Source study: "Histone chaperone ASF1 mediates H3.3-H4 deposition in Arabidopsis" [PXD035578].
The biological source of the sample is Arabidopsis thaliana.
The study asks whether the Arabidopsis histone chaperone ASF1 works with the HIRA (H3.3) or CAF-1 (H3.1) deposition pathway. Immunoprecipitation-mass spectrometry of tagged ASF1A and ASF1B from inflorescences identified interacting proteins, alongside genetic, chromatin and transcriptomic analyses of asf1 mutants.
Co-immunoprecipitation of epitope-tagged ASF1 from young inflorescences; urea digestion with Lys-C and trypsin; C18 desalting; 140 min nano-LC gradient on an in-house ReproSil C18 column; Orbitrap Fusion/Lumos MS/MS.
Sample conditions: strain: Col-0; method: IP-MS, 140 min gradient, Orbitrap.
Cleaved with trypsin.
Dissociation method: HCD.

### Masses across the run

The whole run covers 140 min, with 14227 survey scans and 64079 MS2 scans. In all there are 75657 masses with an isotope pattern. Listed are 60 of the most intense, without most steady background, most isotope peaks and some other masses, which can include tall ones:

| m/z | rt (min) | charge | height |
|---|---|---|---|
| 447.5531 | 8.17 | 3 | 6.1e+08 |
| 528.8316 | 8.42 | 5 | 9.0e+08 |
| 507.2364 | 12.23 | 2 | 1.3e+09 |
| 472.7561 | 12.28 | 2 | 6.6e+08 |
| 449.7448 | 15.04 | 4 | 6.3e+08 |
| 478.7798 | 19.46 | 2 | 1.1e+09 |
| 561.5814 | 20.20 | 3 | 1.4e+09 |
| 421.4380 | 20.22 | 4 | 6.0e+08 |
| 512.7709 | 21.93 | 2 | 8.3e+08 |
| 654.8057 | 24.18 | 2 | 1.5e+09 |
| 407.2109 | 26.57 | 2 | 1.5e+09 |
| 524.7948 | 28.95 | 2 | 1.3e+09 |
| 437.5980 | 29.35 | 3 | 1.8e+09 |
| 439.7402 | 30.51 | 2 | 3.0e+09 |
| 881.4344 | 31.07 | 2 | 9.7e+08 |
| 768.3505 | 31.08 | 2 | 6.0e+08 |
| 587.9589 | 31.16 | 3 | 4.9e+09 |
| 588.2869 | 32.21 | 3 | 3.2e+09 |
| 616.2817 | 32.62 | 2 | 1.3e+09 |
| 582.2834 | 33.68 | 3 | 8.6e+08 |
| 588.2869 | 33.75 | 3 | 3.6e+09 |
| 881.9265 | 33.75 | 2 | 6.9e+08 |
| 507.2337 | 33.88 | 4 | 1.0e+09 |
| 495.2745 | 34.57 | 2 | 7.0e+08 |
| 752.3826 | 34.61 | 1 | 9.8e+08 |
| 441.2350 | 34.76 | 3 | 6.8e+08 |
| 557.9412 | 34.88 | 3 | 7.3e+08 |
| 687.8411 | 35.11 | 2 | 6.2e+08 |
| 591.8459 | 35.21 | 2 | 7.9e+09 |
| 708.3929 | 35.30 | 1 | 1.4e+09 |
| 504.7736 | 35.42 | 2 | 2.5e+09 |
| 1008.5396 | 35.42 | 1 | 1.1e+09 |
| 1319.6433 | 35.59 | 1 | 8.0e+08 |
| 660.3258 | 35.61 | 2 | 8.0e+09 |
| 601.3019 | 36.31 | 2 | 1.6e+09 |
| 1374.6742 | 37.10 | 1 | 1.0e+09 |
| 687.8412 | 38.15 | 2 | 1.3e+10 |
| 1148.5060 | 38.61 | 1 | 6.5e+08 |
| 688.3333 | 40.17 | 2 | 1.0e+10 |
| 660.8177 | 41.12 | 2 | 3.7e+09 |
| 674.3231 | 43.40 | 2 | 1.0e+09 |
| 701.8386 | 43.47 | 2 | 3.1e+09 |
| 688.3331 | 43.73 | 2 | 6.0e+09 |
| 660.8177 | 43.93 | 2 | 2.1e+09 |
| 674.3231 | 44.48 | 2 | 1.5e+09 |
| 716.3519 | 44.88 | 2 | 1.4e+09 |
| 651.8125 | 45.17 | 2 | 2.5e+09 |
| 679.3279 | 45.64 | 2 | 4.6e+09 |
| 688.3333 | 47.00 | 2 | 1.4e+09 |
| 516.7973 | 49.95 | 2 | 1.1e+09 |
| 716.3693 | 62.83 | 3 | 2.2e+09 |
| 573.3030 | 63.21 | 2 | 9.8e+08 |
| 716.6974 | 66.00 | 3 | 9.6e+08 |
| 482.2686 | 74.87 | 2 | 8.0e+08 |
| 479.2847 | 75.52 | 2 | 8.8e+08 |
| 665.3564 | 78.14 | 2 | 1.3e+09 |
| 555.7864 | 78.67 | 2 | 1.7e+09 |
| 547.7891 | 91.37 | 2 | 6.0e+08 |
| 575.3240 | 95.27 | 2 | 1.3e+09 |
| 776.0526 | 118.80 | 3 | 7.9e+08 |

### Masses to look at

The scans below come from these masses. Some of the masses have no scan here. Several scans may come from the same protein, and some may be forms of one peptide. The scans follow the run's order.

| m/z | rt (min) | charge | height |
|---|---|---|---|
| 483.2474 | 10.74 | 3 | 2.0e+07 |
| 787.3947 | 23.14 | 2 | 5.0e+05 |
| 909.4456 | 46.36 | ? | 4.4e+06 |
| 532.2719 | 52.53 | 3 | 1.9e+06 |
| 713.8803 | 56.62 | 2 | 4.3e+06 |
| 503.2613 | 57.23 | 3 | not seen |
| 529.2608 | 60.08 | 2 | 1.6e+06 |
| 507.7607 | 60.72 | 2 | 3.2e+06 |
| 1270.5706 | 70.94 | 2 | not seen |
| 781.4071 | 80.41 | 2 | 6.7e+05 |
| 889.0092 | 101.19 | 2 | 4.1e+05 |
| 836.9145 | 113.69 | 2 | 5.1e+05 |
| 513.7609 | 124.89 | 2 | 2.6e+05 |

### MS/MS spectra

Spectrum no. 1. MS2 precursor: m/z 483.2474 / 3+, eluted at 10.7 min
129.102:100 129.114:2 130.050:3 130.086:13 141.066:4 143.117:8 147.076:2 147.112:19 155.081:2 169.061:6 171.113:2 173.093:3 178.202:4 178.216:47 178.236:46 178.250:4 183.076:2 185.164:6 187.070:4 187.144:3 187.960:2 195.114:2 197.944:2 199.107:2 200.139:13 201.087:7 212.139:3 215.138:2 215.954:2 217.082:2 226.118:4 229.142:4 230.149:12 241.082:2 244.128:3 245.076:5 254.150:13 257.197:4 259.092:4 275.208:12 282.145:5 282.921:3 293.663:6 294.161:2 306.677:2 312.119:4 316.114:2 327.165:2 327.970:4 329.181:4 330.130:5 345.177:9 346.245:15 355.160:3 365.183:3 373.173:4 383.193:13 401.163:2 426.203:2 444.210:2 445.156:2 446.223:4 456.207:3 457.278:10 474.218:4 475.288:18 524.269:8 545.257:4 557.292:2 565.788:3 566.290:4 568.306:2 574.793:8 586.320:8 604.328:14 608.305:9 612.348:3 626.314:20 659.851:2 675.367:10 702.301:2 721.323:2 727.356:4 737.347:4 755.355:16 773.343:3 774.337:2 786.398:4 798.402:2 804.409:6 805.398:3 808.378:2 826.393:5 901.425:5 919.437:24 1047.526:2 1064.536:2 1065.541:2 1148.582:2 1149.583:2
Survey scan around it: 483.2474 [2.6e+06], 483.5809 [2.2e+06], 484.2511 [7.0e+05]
Identified fragments: 147.112 [y1 +K], 275.208 [y2 +K], 346.245 [y3 +A], 475.288 [y4 +E], 604.328 [y5 +E], 675.367 [y6 +A], 804.409 [y7 +E], 919.437 [y8 +D], 1047.526 [y9 +K], 524.269 [y9(2+)], 1148.582 [y10 +T], 574.793 [y10(2+)], 659.851 [y12(2+) +GI], 187.070 [b2 +EG], 129.102 [y1-H2O], 130.086 [y1-NH3], 257.197 [y2-H2O], 457.278 [y4-H2O], 229.142 [y4-H2O(2+)], 586.320 [y5-H2O], 293.663 [y5-H2O(2+)], 329.181 [y6-H2O(2+)], 786.398 [y7-H2O], 901.425 [y8-H2O], 565.788 [y10-H2O(2+)], 169.061 [b2-H2O], 282.145 [b3-H2O], 383.193 [b4-H2O], 626.314 [b6-H2O], 755.355 [b7-H2O], 826.393 [b8-H2O], 312.119 [EAE-H2O internal], 316.114 [DEA internal], 327.165 [TKD-H2O internal], 330.130 [EAE internal], 345.177 [TKD internal], 355.160 [KDE-H2O internal], 373.173 [KDE internal], 444.210 [KDEA internal], 445.156 [DEAE internal], 474.218 [TKDE internal], 566.290 [y10-H2O(2+) isotope], 1149.583 [y10 isotope]
Proposed peptides:
* EGITKDEAEEAKK: 99%

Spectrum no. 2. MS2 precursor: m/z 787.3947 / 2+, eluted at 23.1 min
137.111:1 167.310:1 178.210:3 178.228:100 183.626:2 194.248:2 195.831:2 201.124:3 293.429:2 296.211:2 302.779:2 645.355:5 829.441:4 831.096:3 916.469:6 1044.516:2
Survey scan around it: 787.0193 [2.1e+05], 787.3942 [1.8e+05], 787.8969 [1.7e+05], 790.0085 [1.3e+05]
Identified fragments: 645.355 [y6], 829.441 [y8 +PS], 916.469 [y9 +S], 1044.516 [y11 +GA], 201.124 [b2 +IS]
Proposed peptides:
* ISSQNGASPSPSLNSK: 90%

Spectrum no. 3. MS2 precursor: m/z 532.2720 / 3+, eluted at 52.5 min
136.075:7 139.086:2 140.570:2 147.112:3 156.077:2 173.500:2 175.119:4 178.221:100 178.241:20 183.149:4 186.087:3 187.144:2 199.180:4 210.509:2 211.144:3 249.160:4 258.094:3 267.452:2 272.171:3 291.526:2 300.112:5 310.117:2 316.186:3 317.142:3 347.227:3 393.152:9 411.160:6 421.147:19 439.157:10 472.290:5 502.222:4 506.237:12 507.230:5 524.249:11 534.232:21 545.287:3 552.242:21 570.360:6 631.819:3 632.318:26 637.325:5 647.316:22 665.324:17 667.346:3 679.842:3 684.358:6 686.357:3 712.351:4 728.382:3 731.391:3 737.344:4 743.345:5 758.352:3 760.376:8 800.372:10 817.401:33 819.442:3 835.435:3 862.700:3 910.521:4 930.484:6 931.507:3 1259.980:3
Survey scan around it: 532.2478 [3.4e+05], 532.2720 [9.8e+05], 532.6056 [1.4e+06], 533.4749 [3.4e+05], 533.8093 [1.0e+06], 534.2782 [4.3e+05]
Identified fragments: 316.186 [y3 +PLS], 472.290 [y4 +R], 632.318 [y5 +C[Carbamidomethyl]], 760.376 [y6 +Q], 817.401 [y7 +G], 930.484 [y8 +I], 439.157 [b4], 552.242 [b5 +I], 665.324 [b6 +I], 835.435 [b8 +IG], 743.345 [y6-NH3], 800.372 [y7-NH3], 421.147 [b4-H2O], 534.232 [b5-H2O], 647.316 [b6-H2O], 679.842 [b12-H2O(2+)], 411.160 [a4], 524.249 [a5], 183.149 [PL-CO internal], 186.087 [GQ internal], 211.144 [PL internal], 310.117 [GDH internal], 502.222 [GQC[Carbamidomethyl]R internal]
Proposed peptides:
* EGDHIIIGQC[Carbamidomethyl]RPLS: 75%
* EGDHLIIGQC[Carbamidomethyl]RPLS: 25%

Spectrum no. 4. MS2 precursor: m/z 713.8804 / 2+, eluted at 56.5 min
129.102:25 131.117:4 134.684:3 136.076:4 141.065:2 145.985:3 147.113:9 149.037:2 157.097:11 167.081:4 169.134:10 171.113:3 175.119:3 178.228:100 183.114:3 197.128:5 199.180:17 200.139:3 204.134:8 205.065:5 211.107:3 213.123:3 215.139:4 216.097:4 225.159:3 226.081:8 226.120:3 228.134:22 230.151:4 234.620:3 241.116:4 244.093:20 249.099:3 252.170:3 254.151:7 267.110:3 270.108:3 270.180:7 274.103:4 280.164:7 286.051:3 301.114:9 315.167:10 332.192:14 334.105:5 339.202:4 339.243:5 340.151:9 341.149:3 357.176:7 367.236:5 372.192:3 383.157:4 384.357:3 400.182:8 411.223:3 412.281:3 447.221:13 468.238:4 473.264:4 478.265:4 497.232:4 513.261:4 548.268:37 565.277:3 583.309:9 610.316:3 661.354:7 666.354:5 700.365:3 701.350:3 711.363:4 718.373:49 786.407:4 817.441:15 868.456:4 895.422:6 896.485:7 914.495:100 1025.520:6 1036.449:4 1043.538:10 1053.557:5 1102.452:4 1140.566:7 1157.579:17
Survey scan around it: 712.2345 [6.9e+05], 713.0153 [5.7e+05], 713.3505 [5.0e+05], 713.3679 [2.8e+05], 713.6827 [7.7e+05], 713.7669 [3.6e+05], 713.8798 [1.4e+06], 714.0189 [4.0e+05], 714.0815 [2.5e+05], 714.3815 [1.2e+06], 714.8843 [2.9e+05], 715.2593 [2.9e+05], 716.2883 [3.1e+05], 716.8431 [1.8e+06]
Identified fragments: 147.113 [y1 +K], 204.134 [y2 +G], 332.192 [y3 +Q], 447.221 [y4 +D], 548.268 [y5 +T], 661.354 [y6 +I], 718.373 [y7 +G], 817.441 [y8 +V], 914.495 [y9 +P], 1043.538 [y10 +E], 1157.579 [y11 +N], 157.097 [b2 +GV], 270.180 [b3 +I], 513.261 [b5 +NE], 610.316 [b6 +P], 315.167 [y3-NH3], 700.365 [y7-H2O], 701.350 [y7-NH3], 896.485 [y9-H2O], 1025.520 [y10-H2O], 252.170 [b3-H2O], 129.102 [a2], 169.134 [PV-CO internal], 171.113 [GI internal], 197.128 [PV internal], 200.139 [IN-CO internal], 215.139 [IT internal], 216.097 [NE-CO internal], 226.081 [NE-H2O internal], 228.134 [IN internal], 244.093 [NE internal], 254.151 [PVG internal], 301.114 [DQG internal], 357.176 [INE internal], 367.236 [PVGI internal], 583.309 [PVGITD internal]
Proposed peptides:
* GVINEPVGITDQGK: 99%

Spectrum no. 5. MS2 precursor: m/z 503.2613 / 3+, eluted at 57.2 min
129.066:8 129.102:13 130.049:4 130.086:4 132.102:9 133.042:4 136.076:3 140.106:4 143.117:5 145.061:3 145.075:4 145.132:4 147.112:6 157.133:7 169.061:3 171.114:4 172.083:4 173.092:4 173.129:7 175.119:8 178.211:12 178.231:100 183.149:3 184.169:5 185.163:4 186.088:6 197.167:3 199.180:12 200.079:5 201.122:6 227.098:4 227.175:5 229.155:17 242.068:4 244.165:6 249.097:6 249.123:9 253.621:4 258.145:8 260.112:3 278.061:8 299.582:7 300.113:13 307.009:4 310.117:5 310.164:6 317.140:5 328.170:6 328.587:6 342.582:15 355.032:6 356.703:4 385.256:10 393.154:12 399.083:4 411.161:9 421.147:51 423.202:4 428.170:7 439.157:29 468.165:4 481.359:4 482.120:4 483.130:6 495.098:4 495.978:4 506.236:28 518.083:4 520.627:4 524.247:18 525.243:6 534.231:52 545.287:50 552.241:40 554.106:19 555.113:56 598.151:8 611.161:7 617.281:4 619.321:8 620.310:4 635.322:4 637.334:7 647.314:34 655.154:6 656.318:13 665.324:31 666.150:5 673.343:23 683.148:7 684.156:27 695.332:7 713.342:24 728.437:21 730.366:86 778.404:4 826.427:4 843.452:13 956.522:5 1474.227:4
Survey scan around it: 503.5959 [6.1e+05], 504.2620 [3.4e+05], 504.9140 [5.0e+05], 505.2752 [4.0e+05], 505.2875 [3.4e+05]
Identified fragments: 132.102 [y1 +L], 229.155 [y2 +P], 385.256 [y3 +R], 545.287 [y4 +C[Carbamidomethyl]], 673.343 [y5 +Q], 730.366 [y6 +G], 843.452 [y7 +I], 439.157 [b4], 552.241 [b5 +I], 665.324 [b6 +I], 778.404 [b7 +I], 656.318 [y5-NH3], 713.342 [y6-NH3], 826.427 [y7-NH3], 169.061 [b2-H2O], 421.147 [b4-H2O], 534.231 [b5-H2O], 647.314 [b6-H2O], 411.161 [a4], 524.247 [a5], 637.334 [a6], 143.117 [IG-CO internal], 171.114 [IG internal], 186.088 [GQ internal], 199.180 [II-CO internal], 227.175 [II internal], 310.117 [GDH internal], 317.140 [C[Carbamidomethyl]R internal], 133.042 [imm. C(cam)]
Proposed peptides:
* EGDHIIIGQC[Carbamidomethyl]RPL: 75%
* EGDHLIIGQC[Carbamidomethyl]RPL: 25%

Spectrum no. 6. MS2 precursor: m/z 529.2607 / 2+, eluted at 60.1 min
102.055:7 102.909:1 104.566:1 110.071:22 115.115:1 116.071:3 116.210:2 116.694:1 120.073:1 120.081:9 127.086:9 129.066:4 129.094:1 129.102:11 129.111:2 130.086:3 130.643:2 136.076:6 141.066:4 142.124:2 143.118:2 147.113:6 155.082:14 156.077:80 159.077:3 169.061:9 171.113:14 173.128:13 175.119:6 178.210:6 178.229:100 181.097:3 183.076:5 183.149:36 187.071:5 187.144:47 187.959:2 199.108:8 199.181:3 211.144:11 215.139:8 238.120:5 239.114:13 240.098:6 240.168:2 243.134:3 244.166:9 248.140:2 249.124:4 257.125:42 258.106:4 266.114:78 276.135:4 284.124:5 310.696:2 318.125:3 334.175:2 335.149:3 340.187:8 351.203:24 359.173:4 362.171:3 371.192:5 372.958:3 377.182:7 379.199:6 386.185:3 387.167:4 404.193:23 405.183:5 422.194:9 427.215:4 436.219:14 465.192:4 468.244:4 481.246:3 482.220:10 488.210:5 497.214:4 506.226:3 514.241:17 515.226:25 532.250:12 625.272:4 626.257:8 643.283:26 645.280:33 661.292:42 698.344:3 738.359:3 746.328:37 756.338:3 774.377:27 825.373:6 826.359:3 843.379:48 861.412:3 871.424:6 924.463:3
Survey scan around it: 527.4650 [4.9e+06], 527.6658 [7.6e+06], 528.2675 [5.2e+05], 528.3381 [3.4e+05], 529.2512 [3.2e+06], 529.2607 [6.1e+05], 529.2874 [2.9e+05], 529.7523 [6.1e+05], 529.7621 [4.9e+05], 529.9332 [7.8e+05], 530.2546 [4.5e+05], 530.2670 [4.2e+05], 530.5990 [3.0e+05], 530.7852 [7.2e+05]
Identified fragments: 175.119 [y1 +R], 335.149 [y2 +C[Carbamidomethyl]], 482.220 [y3 +F], 645.280 [y4 +Y], 746.328 [y5 +T], 843.379 [y6 +P], 422.194 [y6(2+)], 215.139 [b2 +TL], 318.125 [y2-NH3], 465.192 [y3-NH3], 825.373 [y6-H2O], 826.359 [y6-NH3], 187.144 [a2], 362.171 [PTY internal], 120.081 [imm. F], 136.076 [imm. Y]
Proposed peptides:
* TLPTYFC[Carbamidomethyl]R: 99%

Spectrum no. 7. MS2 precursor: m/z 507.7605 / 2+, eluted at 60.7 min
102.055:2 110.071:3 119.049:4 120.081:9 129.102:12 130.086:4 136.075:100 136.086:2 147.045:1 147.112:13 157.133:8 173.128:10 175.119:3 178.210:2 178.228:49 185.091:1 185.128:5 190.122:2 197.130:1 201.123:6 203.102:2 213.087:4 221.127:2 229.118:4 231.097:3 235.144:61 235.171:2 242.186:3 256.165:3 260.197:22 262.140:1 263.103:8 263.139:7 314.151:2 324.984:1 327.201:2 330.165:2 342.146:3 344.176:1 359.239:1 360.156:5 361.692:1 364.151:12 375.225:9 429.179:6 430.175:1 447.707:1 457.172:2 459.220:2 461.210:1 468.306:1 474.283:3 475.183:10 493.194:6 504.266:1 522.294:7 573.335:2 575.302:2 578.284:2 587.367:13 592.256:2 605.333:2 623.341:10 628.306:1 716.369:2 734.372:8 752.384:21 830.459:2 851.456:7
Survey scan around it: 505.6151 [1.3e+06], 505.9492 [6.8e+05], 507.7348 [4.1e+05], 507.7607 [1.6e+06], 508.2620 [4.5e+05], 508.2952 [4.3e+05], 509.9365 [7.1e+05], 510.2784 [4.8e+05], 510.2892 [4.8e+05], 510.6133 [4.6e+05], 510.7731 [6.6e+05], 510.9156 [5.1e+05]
Identified fragments: 147.112 [y1 +K], 260.197 [y2 +L], 375.225 [y3 +D], 522.294 [y4 +F], 623.341 [y5 +T], 752.384 [y6 +E], 851.456 [y7 +V], 263.139 [b2 +YV], 129.102 [y1-H2O], 130.086 [y1-NH3], 242.186 [y2-H2O], 605.333 [y5-H2O], 734.372 [y6-H2O], 235.144 [a2], 201.123 [VE-CO internal], 203.102 [ET-CO internal], 213.087 [ET-H2O internal], 229.118 [VE internal], 231.097 [ET internal], 263.103 [FD internal], 330.165 [VET internal], 364.151 [TFD internal], 493.194 [ETFD internal], 102.055 [imm. E], 120.081 [imm. F], 136.075 [imm. Y]
Proposed peptides:
* YVETFDLK: 99%

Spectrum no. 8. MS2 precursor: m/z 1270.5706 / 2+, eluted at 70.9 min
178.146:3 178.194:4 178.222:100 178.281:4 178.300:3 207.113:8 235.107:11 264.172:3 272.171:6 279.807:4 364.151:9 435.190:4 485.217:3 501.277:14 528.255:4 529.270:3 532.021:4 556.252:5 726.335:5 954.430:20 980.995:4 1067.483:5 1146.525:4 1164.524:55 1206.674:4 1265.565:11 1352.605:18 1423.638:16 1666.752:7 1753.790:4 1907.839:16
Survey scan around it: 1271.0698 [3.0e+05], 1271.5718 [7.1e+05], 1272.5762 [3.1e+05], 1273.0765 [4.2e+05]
Identified fragments: 272.171 [y2 +PR], 501.277 [y5 +AGT], 1067.483 [y11], 1164.524 [y12 +P], 1265.565 [y13 +T], 1352.605 [y14 +S], 1423.638 [y15 +A], 1666.752 [y17 +GW], 1753.790 [y18 +S], 1907.839 [y20 +PG], 954.430 [y20(2+)], 235.107 [b2 +AY], 364.151 [b3 +E], 435.190 [b4 +A], 1146.525 [y12-H2O], 207.113 [a2], 485.217 [PGSGW internal], 556.252 [PGSGWA internal]
Proposed peptides:
* AYEAPTPGSGWASTPGGSYSDAGTPR: 99%

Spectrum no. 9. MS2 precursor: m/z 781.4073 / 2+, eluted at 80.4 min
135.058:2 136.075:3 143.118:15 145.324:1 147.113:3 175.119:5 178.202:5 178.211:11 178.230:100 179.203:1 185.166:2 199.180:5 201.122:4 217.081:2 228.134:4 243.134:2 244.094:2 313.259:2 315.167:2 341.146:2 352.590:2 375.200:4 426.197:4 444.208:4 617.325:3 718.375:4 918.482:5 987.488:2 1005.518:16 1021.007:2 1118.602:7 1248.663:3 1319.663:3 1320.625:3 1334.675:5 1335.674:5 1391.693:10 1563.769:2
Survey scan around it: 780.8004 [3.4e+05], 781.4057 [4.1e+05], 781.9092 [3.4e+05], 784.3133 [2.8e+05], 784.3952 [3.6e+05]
Identified fragments: 175.119 [y1 +R], 375.200 [y3 +EA], 617.325 [y5 +LE], 718.375 [y6 +T], 918.482 [y8 +SL], 1005.518 [y9 +S], 1118.602 [y10 +I], 1334.675 [y12 +SE], 1391.693 [y13 +G], 228.134 [b2 +[Carbamidomethyl]-IG], 315.167 [b3 +S], 444.208 [b4 +E], 426.197 [b4-H2O], 143.118 [a1], 1335.674 [y12 isotope]
Proposed peptides:
* [Carbamidomethyl]-IGSEISSLTLEEAR: 85%

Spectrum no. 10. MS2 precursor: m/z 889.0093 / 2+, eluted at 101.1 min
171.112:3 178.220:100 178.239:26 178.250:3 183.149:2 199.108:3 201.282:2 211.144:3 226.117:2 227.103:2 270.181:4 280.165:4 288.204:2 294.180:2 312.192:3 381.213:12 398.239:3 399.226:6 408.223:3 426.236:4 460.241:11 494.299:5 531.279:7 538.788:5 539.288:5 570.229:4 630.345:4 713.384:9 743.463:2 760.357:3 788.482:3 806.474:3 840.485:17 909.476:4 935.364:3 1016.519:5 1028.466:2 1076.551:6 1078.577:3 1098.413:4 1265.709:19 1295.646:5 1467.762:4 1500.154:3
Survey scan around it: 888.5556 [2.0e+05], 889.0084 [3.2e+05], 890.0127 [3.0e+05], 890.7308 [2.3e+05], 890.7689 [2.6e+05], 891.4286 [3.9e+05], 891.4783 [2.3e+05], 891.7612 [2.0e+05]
Identified fragments: 460.241 [y4], 531.279 [y5 +A], 630.345 [y6 +V], 840.485 [y8 +PI], 1265.709 [y13], 199.108 [b2 +TP], 312.192 [b3 +L], 399.226 [b4 +S], 294.180 [b3-H2O], 381.213 [b4-H2O], 494.299 [b5-H2O], 171.112 [a2], 226.117 [PGA internal], 426.236 [PGATV internal]
Proposed peptides:
* TPLSLPGATVPIVAPESK: 90%

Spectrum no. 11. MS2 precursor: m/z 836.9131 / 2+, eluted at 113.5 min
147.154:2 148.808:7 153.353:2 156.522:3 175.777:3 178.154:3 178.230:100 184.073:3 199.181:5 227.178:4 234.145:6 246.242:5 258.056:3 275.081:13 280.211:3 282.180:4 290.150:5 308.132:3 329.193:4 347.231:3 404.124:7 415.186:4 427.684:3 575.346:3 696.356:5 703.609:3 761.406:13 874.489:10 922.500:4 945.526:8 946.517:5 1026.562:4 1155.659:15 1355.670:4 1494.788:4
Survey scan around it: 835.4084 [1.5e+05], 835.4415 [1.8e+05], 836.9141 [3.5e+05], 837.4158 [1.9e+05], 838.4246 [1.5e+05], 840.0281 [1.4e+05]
Identified fragments: 234.145 [y2 +SK], 347.231 [y3 +I], 575.346 [y5 +DL], 761.406 [y7 +GE], 874.489 [y8 +L], 945.526 [y9 +A], 1155.659 [y11 +PL], 275.081 [b2 +NC[Carbamidomethyl]], 404.124 [b3 +E], 258.056 [b2-NH3], 282.180 [PLA internal], 415.186 [LGED internal]
Proposed peptides:
* NC[Carbamidomethyl]ENPLALGEDLISK: 99%

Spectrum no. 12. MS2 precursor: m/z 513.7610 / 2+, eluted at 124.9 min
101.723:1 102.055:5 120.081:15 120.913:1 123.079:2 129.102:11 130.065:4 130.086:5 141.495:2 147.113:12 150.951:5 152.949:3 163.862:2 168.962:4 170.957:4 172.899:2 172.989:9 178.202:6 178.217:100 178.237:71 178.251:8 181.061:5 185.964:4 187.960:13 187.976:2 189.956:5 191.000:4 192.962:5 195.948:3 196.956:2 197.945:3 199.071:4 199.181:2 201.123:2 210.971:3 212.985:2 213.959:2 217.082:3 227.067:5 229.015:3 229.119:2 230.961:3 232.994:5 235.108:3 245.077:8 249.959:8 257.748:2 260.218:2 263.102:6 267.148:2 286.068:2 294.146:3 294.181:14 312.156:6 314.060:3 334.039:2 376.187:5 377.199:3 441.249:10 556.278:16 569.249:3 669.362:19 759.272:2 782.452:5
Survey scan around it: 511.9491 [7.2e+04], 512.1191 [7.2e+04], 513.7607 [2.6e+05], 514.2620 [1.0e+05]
Identified fragments: 147.113 [y1 +K], 294.181 [y2 +F], 441.249 [y3 +F], 556.278 [y4 +D], 669.362 [y5 +L], 782.452 [y6 +I], 245.077 [b2 +ED], 129.102 [y1-H2O], 130.086 [y1-NH3], 227.067 [b2-H2O], 102.055 [a1], 217.082 [a2], 376.187 [LDF internal], 120.081 [imm. F]
Proposed peptides:
* EDILDFFK: 99%

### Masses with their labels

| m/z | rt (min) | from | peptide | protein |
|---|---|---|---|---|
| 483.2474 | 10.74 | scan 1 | EGITKDEAEEAKK | RPL12A (or a close relative) |
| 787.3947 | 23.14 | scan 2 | ISSQNGASPSPSLNSK | SMAD/FHA domain-containing protein (F4IG63) |
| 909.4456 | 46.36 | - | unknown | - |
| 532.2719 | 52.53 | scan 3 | EGDHIIIGQC[Carbamidomethyl]RPLS (I or L uncertain) | RPS11A |
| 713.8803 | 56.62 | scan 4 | GVINEPVGITDQGK | SMAD/FHA domain-containing protein (F4IG63) |
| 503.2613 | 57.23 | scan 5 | EGDHIIIGQC[Carbamidomethyl]RPL (I or L uncertain) | RPS11A |
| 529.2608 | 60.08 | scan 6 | TLPTYFC[Carbamidomethyl]R | At4g27740 |
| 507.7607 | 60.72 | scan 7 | YVETFDLK | At4g27740 |
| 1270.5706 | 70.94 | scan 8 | AYEAPTPGSGWASTPGGSYSDAGTPR | At4g08350 |
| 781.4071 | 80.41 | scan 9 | [Carbamidomethyl]-IGSEISSLTLEEAR | RPL12A (or a close relative) |
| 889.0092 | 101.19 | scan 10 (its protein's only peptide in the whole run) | TPLSLPGATVPIVAPESK | SHH2 (rests on one peptide) |
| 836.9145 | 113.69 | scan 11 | NC[Carbamidomethyl]ENPLALGEDLISK | At4g27740 |
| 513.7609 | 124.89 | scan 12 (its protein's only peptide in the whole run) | EDILDFFK | RNA-binding (RRM/RBD/RNP motifs) family protein (F4IWB2) (rests on one peptide) |

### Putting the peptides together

- Scans 1 and 9: 2 peptides of Large ribosomal subunit protein bL12cz (RPL12A, P36210). These scans cover residues 69-82 and 167-179 of its 191 residues. Each could also come from a close relative.
- Scans 2 and 4: 2 peptides of SMAD/FHA domain-containing protein (At2g45460, F4IG63). These scans cover residues 33-48 and 827-840 of its 916 residues.
- Scans 3 and 5: 2 peptides of Small ribosomal subunit protein uS17z (RPS11A, P16181). These scans cover residues 120-133 of its 160 residues.
- Scans 6, 7 and 11: 3 peptides of Protein yippee-like At4g27740 (At4g27740, Q2V3E2). These scans cover residues 6-28 and 79-86 of its 105 residues.